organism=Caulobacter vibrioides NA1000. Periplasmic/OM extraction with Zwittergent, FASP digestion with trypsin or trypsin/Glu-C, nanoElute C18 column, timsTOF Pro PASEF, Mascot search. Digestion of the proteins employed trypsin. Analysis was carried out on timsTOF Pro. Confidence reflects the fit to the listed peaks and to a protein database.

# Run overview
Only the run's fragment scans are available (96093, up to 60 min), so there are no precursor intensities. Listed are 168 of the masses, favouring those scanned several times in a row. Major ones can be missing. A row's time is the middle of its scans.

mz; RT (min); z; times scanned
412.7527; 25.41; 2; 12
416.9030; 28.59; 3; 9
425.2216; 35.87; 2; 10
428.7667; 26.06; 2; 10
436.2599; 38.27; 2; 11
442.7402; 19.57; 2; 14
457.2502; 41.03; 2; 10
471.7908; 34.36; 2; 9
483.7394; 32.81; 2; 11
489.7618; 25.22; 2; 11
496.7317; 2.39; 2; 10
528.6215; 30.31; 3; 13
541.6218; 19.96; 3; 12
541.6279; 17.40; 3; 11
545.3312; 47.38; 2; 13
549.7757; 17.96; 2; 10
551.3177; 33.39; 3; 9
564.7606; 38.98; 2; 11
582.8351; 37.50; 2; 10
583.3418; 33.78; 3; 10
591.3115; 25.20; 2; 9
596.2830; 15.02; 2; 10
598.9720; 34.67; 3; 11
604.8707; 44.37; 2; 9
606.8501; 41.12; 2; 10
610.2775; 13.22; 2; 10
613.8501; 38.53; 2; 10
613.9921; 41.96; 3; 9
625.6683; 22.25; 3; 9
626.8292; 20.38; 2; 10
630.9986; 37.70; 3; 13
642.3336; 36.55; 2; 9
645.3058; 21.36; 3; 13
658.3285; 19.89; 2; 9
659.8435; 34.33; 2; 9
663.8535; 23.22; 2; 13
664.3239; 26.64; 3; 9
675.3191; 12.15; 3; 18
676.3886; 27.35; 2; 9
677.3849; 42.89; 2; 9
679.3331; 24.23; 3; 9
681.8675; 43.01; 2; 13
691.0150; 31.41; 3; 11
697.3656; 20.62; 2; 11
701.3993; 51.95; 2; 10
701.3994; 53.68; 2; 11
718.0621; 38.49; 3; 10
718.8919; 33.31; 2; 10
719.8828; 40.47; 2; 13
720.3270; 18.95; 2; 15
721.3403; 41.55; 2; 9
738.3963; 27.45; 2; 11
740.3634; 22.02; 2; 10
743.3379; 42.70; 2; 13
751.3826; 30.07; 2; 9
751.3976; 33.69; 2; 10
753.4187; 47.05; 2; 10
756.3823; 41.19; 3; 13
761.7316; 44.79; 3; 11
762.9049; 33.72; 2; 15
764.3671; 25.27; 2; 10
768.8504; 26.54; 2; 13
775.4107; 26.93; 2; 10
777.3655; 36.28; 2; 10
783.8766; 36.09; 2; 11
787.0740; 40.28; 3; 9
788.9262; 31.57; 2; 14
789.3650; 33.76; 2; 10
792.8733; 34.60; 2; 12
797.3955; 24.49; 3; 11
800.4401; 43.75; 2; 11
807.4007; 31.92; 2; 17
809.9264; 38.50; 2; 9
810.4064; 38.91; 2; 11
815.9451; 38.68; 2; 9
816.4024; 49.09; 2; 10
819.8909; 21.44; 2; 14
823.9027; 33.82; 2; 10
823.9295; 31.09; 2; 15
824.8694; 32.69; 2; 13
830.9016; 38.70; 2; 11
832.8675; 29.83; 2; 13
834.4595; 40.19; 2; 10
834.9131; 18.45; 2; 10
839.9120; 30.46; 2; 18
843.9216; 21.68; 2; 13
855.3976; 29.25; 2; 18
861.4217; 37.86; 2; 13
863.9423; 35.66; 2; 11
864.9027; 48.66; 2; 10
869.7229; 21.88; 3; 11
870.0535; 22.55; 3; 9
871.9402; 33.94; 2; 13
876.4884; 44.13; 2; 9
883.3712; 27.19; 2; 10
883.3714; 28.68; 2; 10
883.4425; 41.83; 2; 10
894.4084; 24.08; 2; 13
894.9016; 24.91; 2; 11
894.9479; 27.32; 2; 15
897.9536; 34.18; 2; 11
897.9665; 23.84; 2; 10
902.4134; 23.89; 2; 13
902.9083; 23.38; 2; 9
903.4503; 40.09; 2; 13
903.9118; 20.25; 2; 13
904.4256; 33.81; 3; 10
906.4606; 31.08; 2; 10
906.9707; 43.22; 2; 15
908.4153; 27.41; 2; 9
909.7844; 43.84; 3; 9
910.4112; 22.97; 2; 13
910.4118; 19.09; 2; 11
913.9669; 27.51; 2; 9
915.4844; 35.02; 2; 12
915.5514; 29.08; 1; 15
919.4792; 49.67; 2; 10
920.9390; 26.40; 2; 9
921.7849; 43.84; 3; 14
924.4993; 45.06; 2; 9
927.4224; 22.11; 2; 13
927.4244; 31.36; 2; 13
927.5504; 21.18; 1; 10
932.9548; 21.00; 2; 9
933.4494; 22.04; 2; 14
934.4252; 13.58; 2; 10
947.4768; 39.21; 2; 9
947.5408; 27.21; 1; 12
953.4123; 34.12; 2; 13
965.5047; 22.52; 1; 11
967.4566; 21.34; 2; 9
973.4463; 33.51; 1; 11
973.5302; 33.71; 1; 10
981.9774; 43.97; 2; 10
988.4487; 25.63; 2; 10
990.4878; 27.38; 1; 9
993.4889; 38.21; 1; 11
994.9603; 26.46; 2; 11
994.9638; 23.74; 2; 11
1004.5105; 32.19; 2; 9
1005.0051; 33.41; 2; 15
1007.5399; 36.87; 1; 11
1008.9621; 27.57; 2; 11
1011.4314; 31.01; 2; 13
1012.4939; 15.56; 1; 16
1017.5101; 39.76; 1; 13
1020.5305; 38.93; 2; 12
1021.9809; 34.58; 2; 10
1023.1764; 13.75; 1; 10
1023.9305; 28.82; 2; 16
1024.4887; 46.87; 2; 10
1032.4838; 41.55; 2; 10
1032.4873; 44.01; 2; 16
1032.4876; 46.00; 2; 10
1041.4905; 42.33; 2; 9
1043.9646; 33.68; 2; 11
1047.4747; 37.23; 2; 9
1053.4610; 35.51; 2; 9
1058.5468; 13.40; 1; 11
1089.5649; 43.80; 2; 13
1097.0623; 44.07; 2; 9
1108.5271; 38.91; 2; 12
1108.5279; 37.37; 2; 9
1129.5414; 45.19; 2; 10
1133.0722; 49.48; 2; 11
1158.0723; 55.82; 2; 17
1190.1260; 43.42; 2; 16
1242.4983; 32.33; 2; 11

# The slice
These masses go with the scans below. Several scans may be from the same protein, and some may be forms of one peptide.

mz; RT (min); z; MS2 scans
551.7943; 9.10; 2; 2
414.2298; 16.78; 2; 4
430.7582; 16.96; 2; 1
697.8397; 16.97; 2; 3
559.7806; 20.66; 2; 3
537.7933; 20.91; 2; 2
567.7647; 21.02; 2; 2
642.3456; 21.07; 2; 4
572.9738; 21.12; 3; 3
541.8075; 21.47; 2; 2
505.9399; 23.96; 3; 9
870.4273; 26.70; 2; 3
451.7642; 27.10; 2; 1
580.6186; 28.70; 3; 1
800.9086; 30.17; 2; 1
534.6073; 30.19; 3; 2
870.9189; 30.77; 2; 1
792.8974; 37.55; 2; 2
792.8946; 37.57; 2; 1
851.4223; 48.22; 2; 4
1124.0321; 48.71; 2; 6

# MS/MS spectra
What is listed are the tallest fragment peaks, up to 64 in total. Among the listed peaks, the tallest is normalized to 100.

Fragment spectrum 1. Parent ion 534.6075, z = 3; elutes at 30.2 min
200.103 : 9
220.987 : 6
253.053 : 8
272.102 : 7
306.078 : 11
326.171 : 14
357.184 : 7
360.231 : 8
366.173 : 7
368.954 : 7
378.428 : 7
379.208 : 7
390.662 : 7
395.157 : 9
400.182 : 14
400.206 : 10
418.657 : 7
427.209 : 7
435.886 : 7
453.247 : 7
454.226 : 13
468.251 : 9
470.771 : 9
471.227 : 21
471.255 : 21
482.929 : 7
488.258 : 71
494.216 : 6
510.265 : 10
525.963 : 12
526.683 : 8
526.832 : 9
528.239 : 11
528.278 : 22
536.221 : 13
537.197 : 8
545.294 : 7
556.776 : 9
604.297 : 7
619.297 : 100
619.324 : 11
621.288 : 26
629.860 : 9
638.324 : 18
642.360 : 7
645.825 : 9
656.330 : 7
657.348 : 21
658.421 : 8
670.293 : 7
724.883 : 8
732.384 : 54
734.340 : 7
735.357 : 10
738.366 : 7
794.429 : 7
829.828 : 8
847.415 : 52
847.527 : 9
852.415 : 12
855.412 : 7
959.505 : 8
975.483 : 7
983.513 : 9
Best candidate: QTIQGQVDLMNAQR (99%)
Fragment annotation:
  200.103 internal-AQ
  326.171 b3-NH3
  357.184 y3-NH3
  400.182 internal-GQVD
  453.247 b4-H2O
  454.226 b4-NH3
  471.227 y4-NH3
  471.255 b4
  488.258 y4
  510.265 b5-H2O
  528.278 b5
  619.297 y5
  638.324 b6-H2O
  656.330 b6
  732.384 y6
  738.366 b7-NH3
  847.415 y7
  852.415 b8-H2O
  983.513 b9

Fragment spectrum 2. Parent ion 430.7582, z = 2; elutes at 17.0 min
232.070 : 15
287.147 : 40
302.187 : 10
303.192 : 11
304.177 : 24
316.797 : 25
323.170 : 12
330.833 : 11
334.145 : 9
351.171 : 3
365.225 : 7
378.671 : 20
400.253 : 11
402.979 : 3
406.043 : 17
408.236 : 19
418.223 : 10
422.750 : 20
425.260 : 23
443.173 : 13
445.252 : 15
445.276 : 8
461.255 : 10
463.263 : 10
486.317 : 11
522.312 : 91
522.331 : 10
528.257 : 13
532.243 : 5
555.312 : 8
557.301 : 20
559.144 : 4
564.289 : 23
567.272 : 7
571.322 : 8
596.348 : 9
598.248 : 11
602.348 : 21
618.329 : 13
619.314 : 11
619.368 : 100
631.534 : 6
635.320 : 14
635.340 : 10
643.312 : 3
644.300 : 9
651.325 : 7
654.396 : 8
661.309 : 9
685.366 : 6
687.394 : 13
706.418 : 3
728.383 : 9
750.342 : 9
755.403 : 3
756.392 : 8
Best candidate: QLPPHLR (90%)
Fragment annotation:
  408.236 y3-NH3
  425.260 y3
  445.252 internal-LPPH
  522.312 y4
  555.312 b5-H2O
  602.348 y5-NH3
  619.368 y5

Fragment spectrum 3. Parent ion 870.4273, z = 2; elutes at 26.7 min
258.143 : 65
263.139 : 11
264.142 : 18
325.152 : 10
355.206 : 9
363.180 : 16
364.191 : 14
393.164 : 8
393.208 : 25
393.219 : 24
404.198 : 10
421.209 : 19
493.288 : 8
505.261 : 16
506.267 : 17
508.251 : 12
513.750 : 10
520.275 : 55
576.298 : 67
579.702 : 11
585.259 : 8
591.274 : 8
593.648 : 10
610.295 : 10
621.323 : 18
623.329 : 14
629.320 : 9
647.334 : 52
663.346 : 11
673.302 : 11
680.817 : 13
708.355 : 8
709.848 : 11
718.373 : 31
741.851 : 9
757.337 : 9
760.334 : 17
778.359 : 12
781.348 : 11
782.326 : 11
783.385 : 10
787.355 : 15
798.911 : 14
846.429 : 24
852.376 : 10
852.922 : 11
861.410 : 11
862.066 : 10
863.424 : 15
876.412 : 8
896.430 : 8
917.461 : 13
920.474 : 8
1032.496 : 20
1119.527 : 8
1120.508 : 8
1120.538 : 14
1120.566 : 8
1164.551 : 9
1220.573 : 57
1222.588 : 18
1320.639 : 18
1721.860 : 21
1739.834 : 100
Best candidate: SGLYVTSDAQAAAAAESK (99%)
Fragment annotation:
  258.143 b3
  263.139 internal-YV
  421.209 b4
  505.261 y5
  520.275 b5
  576.298 y6
  621.323 b6
  629.320 y7-H2O
  647.334 y7
  708.355 b7
  718.373 y8
  741.851 y15++
  846.429 y9
  861.410 prec-H2O++
  876.412 b9-H2O
  917.461 y10
  1032.496 y11
  1119.527 y12
  1164.551 b12
  1220.573 y13
  1739.834 prec

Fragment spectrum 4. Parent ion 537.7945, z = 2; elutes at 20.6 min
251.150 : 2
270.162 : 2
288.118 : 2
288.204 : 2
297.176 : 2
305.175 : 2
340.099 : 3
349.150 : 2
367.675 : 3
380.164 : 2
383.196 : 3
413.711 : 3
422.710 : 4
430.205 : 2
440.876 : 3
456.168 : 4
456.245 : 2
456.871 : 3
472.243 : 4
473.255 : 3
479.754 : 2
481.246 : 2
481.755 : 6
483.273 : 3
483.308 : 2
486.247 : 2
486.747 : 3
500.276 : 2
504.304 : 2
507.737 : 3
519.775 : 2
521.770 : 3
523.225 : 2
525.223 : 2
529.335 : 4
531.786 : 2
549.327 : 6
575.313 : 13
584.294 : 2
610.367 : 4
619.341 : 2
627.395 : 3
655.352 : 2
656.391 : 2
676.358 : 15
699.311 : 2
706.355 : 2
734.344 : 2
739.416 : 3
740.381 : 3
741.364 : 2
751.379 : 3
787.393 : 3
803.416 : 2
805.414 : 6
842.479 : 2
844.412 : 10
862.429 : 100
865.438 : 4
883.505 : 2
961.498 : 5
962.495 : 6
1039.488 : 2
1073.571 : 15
Best candidate: LVGETGETLR (99%)
Fragment annotation:
  288.118 internal-GET
  288.204 y2
  422.710 y8-H2O++
  472.243 y9-H2O++
  481.246 y9++
  500.276 b5
  575.313 y5
  676.358 y6
  787.393 b8
  805.414 y7
  844.412 y8-H2O
  862.429 y8
  961.498 y9
  962.495 y9 13C

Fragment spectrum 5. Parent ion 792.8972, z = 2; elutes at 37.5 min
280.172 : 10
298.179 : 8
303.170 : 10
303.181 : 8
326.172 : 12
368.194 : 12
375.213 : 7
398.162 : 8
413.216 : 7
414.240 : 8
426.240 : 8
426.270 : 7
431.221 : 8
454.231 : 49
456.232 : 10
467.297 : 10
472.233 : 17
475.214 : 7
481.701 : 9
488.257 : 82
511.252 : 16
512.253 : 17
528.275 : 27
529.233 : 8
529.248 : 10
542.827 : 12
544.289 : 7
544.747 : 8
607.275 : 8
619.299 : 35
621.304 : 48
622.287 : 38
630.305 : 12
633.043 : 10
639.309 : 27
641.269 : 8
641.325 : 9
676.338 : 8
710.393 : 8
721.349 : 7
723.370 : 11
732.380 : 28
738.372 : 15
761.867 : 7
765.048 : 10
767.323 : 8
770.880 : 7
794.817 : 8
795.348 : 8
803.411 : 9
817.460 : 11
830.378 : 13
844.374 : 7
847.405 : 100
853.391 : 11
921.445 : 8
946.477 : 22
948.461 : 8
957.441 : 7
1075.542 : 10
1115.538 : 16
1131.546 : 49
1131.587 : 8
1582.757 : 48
Compared with scan 1, the neutral mass is about 17.02 Da lighter. Recurring here: that scan's y4, y5, y6 and y7. Shifted by that mass: that scan's b4 to 454.231, b5 to 511.252, b6 to 639.309.
Best candidate: (pyro)-QTIQGQVDLMNAQR (99%)
Fragment annotation:
  298.179 a3
  303.181 y2
  326.172 b3
  413.216 internal-QGQV
  454.231 b4
  488.257 y4
  511.252 b5
  619.299 y5
  621.304 b6-H2O
  622.287 b6-NH3
  630.305 y11++
  639.309 b6
  721.349 b7-NH3
  732.380 y6
  738.372 b7
  830.378 y7-NH3
  847.405 y7
  853.391 b8
  946.477 y8
  948.461 b9-H2O
  1131.546 y10

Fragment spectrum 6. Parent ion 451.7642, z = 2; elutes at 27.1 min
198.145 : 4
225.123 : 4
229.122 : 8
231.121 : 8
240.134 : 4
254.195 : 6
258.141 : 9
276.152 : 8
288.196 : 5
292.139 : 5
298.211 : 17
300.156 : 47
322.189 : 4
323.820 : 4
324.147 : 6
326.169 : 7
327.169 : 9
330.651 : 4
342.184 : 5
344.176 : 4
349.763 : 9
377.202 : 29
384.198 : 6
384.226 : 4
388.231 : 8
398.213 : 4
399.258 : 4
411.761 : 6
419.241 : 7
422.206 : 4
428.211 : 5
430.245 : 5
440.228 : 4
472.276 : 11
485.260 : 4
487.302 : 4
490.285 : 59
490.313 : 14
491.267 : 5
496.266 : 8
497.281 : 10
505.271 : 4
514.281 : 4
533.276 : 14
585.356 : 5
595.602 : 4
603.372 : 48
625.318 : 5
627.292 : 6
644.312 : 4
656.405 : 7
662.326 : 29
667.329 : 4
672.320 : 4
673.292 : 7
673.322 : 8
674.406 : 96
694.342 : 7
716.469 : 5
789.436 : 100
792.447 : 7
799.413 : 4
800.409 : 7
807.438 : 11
Best candidate: LDAILTEK (99%)
Fragment annotation:
  229.122 b2
  258.141 y2-H2O
  276.152 y2
  298.211 internal-AIL
  300.156 b3
  377.202 y3
  399.258 internal-AILT
  472.276 y4-H2O
  490.285 y4
  585.356 y5-H2O
  603.372 y5
  656.405 y6-H2O
  674.406 y6
  789.436 y7

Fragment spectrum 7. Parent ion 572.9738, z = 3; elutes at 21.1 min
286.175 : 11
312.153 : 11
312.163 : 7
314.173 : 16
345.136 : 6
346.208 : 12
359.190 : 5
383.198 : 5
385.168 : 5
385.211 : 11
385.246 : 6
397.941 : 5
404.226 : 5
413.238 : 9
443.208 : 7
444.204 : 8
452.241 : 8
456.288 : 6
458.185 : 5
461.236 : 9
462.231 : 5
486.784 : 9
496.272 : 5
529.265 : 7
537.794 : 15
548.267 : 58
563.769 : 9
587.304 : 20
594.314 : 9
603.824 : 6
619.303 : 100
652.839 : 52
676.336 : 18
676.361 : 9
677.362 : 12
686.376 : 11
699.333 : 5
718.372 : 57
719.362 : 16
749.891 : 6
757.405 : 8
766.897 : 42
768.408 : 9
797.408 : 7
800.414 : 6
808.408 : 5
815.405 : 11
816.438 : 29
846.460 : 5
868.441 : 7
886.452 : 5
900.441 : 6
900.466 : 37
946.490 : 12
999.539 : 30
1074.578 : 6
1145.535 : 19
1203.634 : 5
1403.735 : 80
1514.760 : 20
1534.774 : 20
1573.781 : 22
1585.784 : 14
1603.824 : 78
Best candidate: LAEVTEKEVVASDAQK (99%)
Fragment annotation:
  286.175 a3
  314.173 b3
  346.208 y3
  359.190 internal-TEK
  385.246 a4
  413.238 b4
  444.204 y4-NH3
  461.236 y4
  496.272 b5-H2O
  537.794 y10++
  548.267 y5
  619.303 y6
  652.839 y12++
  718.372 y7
  766.897 y14++
  800.414 y8-NH3
  900.466 b8
  946.490 y9
  999.539 b9
  1074.578 y10
  1203.634 y11
  1403.735 y13
  1514.760 y14-H2O
  1585.784 y15-H2O
  1603.824 y15

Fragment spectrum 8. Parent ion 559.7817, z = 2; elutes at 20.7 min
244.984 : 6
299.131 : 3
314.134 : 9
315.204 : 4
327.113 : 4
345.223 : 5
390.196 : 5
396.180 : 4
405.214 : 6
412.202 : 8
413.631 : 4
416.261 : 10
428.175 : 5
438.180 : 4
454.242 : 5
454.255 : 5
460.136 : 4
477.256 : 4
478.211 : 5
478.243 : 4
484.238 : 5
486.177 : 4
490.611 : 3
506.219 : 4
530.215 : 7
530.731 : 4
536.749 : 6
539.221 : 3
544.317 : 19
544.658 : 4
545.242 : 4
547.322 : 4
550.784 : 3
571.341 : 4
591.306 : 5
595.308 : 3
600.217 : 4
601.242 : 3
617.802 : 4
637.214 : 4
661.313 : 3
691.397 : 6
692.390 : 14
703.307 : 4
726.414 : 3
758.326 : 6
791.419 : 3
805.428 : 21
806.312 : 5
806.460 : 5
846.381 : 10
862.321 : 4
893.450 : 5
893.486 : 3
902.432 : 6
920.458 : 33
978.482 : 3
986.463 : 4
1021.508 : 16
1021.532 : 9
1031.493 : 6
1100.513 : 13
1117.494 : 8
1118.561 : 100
Best candidate: PTDNFQAVAR (99%)
Fragment annotation:
  314.134 b3
  345.223 y3
  416.261 y4
  428.175 b4
  544.317 y5
  550.784 prec-H2O++
  691.397 y6
  703.307 b6
  805.428 y7
  902.432 y8-H2O
  920.458 y8
  1021.508 y9
  1118.561 prec

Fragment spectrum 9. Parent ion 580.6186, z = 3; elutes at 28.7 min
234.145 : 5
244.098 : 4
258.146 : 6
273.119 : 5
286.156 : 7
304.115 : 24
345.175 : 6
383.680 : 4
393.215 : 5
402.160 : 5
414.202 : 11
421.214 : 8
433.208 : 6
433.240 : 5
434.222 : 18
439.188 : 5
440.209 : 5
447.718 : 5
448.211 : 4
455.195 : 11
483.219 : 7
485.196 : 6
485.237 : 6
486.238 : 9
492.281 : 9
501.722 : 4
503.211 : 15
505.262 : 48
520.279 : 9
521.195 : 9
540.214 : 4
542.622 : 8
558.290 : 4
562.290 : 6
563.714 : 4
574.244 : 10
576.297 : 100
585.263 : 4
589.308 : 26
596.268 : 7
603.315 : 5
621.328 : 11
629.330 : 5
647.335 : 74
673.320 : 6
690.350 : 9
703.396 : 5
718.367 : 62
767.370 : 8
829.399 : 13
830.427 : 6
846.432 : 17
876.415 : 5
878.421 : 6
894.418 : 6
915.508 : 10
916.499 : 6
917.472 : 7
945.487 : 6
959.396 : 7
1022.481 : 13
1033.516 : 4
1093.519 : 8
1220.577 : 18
The same neutral mass as scan 3, at another charge, but 2 min later. The peaks in common include that scan's b6, y5, y6, y7, y8, y9, y10 and y13.
Best candidate: SGLYVTSDAQAAAAAESK (99%)
Fragment annotation:
  234.145 y2
  258.146 b3
  304.115 internal-TSD
  345.175 y3-H2O
  393.215 a4
  402.160 internal-SDAQ
  421.214 b4
  434.222 y4
  492.281 a5
  505.262 y5
  520.279 b5
  558.290 y6-H2O
  576.297 y6
  603.315 b6-H2O
  621.328 b6
  629.330 y7-H2O
  647.335 y7
  690.350 b7-H2O
  718.367 y8
  829.399 y9-NH3
  846.432 y9
  876.415 b9-H2O
  894.418 b9
  917.472 y10
  1022.481 b10
  1093.519 b11
  1220.577 y13

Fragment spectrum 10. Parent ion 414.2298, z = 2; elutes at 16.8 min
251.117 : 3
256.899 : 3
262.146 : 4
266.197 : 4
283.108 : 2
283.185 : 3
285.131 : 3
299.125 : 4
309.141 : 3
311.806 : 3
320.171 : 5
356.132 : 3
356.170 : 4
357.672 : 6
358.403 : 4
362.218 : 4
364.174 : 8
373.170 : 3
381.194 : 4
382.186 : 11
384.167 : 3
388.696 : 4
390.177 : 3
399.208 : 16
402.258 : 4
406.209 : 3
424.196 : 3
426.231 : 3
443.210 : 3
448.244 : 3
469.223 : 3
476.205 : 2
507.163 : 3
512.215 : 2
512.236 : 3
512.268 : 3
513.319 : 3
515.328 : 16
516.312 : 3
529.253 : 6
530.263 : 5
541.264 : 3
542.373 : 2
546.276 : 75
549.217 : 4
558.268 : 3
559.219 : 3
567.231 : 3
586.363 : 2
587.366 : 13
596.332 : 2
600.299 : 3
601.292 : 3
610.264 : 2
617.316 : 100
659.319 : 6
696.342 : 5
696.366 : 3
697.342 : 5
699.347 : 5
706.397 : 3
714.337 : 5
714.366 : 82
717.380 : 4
Best candidate: LPAFHSR (99%)
Fragment annotation:
  262.146 y2
  285.131 internal-FH
  356.170 internal-AFH
  381.194 y3-H2O
  382.186 y3-NH3
  399.208 y3
  529.253 y4-NH3
  546.276 y4
  617.316 y5
  697.342 y6-NH3
  714.366 y6

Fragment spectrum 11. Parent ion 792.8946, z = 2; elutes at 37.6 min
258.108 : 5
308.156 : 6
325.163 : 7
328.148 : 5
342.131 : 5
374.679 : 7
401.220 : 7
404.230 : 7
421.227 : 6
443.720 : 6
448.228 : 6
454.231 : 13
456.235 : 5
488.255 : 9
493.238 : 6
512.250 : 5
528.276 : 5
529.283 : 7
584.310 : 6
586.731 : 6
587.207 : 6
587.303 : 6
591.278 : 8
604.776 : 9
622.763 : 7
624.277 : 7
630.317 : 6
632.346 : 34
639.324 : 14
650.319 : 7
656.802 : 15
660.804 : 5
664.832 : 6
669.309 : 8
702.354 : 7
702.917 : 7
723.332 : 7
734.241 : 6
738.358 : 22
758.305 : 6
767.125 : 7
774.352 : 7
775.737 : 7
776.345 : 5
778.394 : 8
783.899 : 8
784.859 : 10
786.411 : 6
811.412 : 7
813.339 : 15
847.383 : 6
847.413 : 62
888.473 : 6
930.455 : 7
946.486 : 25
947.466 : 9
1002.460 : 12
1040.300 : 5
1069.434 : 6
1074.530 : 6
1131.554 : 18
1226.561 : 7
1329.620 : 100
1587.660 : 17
Same precursor as scan 5 and at about the same time. Recurring here: scan 5's b4, y4, y7, y8, y10 and y11++.
Best candidate: (pyro)-QTIQGQVDLMNAQR (90%)
Fragment annotation:
  308.156 b3-H2O
  454.231 b4
  488.255 y4
  493.238 b5-H2O
  630.317 y11++
  783.899 prec-H2O++
  847.413 y7
  946.486 y8
  1074.530 y9
  1131.554 y10

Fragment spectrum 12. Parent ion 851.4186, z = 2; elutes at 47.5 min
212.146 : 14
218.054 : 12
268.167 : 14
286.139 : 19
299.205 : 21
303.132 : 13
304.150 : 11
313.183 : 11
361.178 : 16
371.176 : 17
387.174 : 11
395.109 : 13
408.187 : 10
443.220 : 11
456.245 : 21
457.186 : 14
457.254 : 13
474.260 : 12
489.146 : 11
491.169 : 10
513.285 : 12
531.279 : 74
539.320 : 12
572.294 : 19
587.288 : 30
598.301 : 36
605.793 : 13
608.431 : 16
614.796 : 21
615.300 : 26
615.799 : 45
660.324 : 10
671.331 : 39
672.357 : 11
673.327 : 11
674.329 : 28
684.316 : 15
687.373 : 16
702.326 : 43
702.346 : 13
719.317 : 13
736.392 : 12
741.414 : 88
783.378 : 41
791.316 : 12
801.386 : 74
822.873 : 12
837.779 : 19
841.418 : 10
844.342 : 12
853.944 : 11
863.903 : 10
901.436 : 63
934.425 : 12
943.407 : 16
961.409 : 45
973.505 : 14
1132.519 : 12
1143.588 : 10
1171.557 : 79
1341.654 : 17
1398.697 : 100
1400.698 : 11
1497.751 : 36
Best candidate: C(cam)GIGGTGVVC(cam)PIGLGVEG (90%)
Fragment annotation:
  268.167 internal-PIG
  286.139 y3-H2O
  304.150 y3
  361.178 y4
  371.176 internal-C(cam)PI
  456.245 y5-H2O
  474.260 y5
  531.279 y6
  674.329 a8
  684.316 b8-H2O
  702.326 b8
  741.414 y8
  783.378 b9-H2O
  801.386 b9
  901.436 y9
  943.407 b10-H2O
  961.409 b10
  1171.557 b12
  1341.654 b14
  1398.697 b15
  1497.751 b16

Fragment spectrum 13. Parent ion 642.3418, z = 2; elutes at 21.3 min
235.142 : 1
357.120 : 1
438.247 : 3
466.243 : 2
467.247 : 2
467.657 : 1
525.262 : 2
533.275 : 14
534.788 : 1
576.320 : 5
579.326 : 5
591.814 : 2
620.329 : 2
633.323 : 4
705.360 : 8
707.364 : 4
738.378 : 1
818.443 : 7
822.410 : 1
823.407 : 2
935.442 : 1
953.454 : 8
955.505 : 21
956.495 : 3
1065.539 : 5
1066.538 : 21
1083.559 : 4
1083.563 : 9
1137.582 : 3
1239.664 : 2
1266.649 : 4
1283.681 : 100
Best candidate: TVQHLEGGMLAK (99%)
Fragment annotation:
  438.247 a4
  466.243 b4
  525.262 b10-NH3++
  533.275 y10-H2O++
  576.320 y6
  579.326 b5
  591.814 y11++
  705.360 y7
  818.443 y8
  822.410 b8
  935.442 b9-H2O
  953.454 b9
  955.505 y9
  1065.539 y10-H2O
  1066.538 b10
  1083.563 y10
  1137.582 b11
  1283.681 prec

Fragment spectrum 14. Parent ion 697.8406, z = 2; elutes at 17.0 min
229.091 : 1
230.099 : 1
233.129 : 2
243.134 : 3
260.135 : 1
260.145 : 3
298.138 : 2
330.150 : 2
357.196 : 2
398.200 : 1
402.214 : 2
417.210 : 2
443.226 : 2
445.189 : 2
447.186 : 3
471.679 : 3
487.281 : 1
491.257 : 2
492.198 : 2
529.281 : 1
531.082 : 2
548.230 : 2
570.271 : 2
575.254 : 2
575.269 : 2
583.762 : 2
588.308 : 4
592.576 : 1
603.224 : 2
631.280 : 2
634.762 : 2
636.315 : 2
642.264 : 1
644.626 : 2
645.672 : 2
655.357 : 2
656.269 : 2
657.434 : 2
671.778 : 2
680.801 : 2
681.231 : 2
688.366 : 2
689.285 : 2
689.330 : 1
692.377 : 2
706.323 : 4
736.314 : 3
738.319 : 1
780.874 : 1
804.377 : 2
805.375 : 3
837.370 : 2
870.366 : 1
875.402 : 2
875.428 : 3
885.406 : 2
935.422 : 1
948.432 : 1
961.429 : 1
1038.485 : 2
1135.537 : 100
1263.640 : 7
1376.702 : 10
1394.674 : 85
Best candidate: MKPYADTGADAVR (99%)
Fragment annotation:
  260.145 b2
  357.196 b3
  443.226 y4-NH3
  447.186 internal-PYAD
  588.308 y6
  689.285 b6-NH3
  689.330 prec-NH3++
  706.323 b6
  804.377 y8
  875.428 y9
  935.422 b9
  1038.485 y10
  1135.537 y11
  1263.640 y12
  1394.674 prec

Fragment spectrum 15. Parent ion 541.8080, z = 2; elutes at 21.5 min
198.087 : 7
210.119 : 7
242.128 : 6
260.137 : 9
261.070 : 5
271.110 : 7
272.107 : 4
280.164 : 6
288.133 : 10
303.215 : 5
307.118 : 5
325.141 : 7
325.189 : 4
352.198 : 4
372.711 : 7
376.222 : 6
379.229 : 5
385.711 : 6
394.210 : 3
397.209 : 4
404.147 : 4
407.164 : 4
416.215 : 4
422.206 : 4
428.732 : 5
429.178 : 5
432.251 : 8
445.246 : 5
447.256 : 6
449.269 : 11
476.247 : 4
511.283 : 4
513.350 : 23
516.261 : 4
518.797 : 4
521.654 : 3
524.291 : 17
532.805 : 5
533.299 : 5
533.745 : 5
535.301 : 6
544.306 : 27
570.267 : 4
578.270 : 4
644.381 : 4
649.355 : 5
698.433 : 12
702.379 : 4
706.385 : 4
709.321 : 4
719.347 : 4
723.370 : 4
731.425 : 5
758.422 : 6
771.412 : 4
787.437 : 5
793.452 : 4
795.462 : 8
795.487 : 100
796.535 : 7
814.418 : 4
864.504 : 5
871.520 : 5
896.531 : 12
Best candidate: WTPGQPLKR (99%)
Fragment annotation:
  260.137 a2
  288.133 b2
  303.215 y2
  513.350 y4
  532.805 prec-H2O++
  533.299 prec-NH3++
  570.267 b5
  698.433 y6
  795.487 y7
  896.531 y8

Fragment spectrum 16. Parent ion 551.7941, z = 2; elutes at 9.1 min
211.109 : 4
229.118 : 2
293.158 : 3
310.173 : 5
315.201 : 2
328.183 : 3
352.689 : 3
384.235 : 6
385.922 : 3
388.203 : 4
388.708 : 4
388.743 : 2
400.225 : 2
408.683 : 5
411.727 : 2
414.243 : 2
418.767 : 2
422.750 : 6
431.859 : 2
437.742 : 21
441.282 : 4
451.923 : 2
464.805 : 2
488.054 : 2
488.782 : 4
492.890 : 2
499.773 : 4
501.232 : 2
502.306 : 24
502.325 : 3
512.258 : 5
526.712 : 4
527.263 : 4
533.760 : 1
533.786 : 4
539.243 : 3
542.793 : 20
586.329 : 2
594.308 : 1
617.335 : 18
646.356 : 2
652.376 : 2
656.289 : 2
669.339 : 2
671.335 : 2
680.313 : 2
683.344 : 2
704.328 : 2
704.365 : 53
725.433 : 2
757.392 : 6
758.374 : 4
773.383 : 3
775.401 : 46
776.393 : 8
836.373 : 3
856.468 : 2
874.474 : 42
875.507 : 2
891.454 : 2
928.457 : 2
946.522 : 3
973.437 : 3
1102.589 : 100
Best candidate: EVVASDAQKR (99%)
Fragment annotation:
  211.109 b2-H2O
  229.118 b2
  310.173 b3-H2O
  328.183 b3
  352.689 y6++
  388.203 y7++
  414.243 y3-NH3
  437.742 y8++
  502.306 y4
  542.793 prec-H2O++
  617.335 y5
  704.365 y6
  757.392 y7-H2O
  758.374 y7-NH3
  775.401 y7
  856.468 y8-H2O
  874.474 y8
  928.457 b9

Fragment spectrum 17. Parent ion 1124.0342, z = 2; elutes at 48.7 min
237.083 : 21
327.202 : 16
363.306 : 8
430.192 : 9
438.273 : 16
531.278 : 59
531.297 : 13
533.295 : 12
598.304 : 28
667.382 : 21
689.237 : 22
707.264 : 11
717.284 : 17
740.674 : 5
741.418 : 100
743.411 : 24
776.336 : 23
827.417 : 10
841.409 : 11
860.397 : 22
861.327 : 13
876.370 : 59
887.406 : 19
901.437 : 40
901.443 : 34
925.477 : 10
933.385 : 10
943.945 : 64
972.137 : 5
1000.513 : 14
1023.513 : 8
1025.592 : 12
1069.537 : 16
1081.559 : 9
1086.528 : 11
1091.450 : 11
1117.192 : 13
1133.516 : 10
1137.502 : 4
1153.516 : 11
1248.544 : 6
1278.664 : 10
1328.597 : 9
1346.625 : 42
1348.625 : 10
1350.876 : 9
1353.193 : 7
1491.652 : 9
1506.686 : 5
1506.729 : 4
Compared with scan 12, this peptide measures about 545.23 Da heavier. Shared peaks include scan 12's y6, y8 and y9. Shifted by that mass: that scan's b9 to 1346.625 (b14 here).
Best candidate: NPNGYC(cam)GIGGTGVVC(cam)PIGLGVEG (90%)
Fragment annotation:
  327.202 internal-GLGV
  438.273 internal-PIGLG
  531.278 y6
  689.237 b6-NH3
  741.418 y8
  876.370 b8
  901.443 y9
  933.385 b9
  1000.513 y10
  1081.559 y11-H2O
  1091.450 b11
  1328.597 b14-H2O
  1346.625 b14

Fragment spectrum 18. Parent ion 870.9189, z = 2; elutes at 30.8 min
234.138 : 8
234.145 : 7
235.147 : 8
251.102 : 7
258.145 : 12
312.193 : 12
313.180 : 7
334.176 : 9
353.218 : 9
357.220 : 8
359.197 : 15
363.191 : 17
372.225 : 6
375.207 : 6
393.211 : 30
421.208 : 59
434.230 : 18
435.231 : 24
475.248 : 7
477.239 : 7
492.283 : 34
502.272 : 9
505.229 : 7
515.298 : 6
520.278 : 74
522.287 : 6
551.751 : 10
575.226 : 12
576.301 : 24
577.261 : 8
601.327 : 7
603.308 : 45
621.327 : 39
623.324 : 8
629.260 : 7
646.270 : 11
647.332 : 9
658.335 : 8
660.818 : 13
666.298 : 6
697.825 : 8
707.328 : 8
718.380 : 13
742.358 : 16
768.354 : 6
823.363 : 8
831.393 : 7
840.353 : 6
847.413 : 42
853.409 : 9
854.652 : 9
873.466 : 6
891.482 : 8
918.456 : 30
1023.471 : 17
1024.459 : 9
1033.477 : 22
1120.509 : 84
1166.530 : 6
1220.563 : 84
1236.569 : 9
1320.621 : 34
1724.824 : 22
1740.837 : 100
Compared with scan 3, this peptide measures about 0.98 Da heavier. Recurring here: scan 3's b3, b4, b5, b6, y6, y7 and y8. Shifted by that mass, divided by the ion's charge: scan 3's y9 to 847.413, y10 to 918.456, y11 to 1033.477, y12 to 1120.509, y15++ to 742.358.
Best candidate: SGLYVTSDAQ(deam)AAAAAESK (99%)
Fragment annotation:
  234.145 y2
  258.145 b3
  334.176 internal-GLY
  363.191 y3
  393.211 a4
  421.208 b4
  434.230 y4
  492.283 a5
  502.272 b5-H2O
  520.278 b5
  551.751 y12-H2O++
  576.301 y6
  603.308 b6-H2O
  621.327 b6
  647.332 y7
  660.818 y14++
  718.380 y8
  742.358 y15++
  847.413 y9
  918.456 y10
  1023.471 b10
  1033.477 y11
  1120.509 y12
  1236.569 b13
  1320.621 y14
  1740.837 prec

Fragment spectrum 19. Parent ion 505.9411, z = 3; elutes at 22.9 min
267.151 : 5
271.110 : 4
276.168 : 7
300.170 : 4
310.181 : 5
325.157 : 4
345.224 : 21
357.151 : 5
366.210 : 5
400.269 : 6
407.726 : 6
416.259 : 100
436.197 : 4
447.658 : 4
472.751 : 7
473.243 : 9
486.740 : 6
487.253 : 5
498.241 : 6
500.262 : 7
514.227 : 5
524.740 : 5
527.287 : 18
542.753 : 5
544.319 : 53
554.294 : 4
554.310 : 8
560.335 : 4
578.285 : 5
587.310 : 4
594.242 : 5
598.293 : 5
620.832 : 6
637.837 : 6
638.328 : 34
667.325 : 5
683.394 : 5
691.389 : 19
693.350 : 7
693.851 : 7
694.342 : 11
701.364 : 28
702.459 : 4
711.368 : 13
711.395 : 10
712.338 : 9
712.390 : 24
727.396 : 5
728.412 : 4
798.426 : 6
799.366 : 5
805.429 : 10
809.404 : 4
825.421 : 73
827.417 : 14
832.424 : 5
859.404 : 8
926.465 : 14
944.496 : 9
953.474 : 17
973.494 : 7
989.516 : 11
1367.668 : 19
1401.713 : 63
Against scan 8, this peptide measures about 397.25 Da heavier. The peaks in common include that scan's y3, y4, y5, y6 and y7. Shifted by that mass: that scan's b4 to 825.421 (b7 here).
Best candidate: IQRPTDNFQAVAR (99%)
Fragment annotation:
  345.224 y3
  416.259 y4
  486.740 b8++
  500.262 prec-NH3+++
  527.287 y5-NH3
  544.319 y5
  637.837 y11++
  691.389 y6
  693.350 y12-NH3++
  693.851 y12-NH3++ 13C
  694.342 b6-NH3
  711.368 b6
  805.429 y7
  825.421 b7

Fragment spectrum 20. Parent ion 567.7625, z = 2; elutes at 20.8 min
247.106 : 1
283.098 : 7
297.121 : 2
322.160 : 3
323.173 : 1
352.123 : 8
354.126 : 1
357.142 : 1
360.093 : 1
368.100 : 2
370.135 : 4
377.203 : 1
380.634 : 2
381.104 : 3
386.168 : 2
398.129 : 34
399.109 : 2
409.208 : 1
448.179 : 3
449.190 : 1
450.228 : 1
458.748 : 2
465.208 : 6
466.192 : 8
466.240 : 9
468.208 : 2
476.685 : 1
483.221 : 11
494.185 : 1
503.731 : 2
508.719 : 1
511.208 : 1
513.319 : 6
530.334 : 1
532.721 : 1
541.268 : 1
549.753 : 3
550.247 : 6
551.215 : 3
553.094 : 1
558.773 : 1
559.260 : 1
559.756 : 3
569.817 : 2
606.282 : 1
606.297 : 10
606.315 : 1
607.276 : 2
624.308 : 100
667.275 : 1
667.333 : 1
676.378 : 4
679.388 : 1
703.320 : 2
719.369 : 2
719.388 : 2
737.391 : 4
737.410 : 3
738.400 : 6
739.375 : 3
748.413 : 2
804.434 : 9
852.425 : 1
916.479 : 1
Best candidate: (pyro)-QGNDIGTQYR (90%)
Fragment annotation:
  370.135 a4
  381.104 b4-NH3
  398.129 b4
  466.240 y3
  483.221 a5
  494.185 b5-NH3
  503.731 y9-NH3++
  511.208 b5
  606.297 y5-H2O
  607.276 y5-NH3
  624.308 y5
  719.388 y6-H2O
  737.391 y6
  852.425 y7

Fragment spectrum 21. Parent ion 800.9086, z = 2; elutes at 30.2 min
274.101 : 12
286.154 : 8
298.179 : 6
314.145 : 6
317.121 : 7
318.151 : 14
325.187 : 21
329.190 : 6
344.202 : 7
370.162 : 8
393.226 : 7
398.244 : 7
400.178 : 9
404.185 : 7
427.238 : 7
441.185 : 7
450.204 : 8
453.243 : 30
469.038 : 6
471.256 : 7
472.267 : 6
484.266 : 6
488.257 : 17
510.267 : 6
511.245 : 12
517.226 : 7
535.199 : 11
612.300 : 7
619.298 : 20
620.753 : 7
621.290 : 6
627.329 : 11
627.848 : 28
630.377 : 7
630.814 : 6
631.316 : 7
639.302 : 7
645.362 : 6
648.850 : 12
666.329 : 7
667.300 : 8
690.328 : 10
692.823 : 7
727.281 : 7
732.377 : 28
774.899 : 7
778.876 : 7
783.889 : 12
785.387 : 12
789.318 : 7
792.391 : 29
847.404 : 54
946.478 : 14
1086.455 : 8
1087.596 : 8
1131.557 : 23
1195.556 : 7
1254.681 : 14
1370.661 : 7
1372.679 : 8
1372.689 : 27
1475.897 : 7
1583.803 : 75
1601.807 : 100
Best candidate: (pyro)-QTIQGQVDLFNAQR (40%)
Fragment annotation:
  286.154 y2-NH3
  298.179 a3
  488.257 y4
  511.245 b5
  621.290 b6-H2O
  639.302 b6
  792.391 prec-NH3++

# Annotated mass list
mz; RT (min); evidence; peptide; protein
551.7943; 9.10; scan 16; EVVASDAQKR; rsaE
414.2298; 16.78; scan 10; LPAFHSR; rsaE
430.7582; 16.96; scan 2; QLPPHLR; rsaE
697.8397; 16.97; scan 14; MKPYADTGADAVR; Methyl-accepting chemotaxis protein (A0A0H3CBW6)
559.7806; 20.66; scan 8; PTDNFQAVAR; rsaE
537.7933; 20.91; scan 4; LVGETGETLR; Methyl-accepting chemotaxis protein (A0A0H3CBW6)
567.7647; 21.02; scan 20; (pyro)-QGNDIGTQYR; msrA1
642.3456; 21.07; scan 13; TVQHLEGGMLAK; rsaE
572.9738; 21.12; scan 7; LAEVTEKEVVASDAQK; rsaE
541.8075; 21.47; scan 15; WTPGQPLKR; 5-formyltetrahydrofolate cyclo-ligase (A0A0H3CBD3)
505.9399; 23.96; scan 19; IQRPTDNFQAVAR; rsaE
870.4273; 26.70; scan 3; SGLYVTSDAQAAAAAESK; msrA1
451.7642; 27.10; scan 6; LDAILTEK; 5-formyltetrahydrofolate cyclo-ligase (A0A0H3CBD3)
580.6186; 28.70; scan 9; SGLYVTSDAQAAAAAESK; msrA1
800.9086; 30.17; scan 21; (pyro)-QTIQGQVDLFNAQR (only a guess); a variant or close relative of rsaE, if the peptide is right
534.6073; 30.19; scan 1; QTIQGQVDLMNAQR; rsaE
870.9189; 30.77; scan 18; SGLYVTSDAQ(deam)AAAAAESK; msrA1
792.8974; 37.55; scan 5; (pyro)-QTIQGQVDLMNAQR; rsaE
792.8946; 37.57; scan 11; (pyro)-QTIQGQVDLMNAQR; rsaE
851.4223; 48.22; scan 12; C(cam)GIGGTGVVC(cam)PIGLGVEG; msrA1
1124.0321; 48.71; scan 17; NPNGYC(cam)GIGGTGVVC(cam)PIGLGVEG; msrA1

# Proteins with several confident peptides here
- Scans 1, 2, 5, 7, 8, 10, 11, 13, 16 and 19: 8 peptides of Membrane fusion protein (MFP) family protein (rsaE, A0A0H3C6E1). These scans cover residues 6-18, 58-69, 154-167, 269-285, 348-354 and 391-397 of its 436 residues. Scan 21 may belong here too.
- Scans 3, 9, 12, 17, 18 and 20: 4 peptides of Peptide methionine sulfoxide reductase MsrA 1 (msrA1, Q9A9I6). These scans cover residues 129-156 and 195-217 of its 217 residues.
- Scans 4 and 14: 2 peptides of Methyl-accepting chemotaxis protein (CCNA_02364, A0A0H3CBW6). These scans cover residues 251-263 and 643-652 of its 781 residues.
- Scans 6 and 15: 2 peptides of 5-formyltetrahydrofolate cyclo-ligase (CCNA_03354, A0A0H3CBD3). These scans cover residues 111-119 and 197-204 of its 214 residues.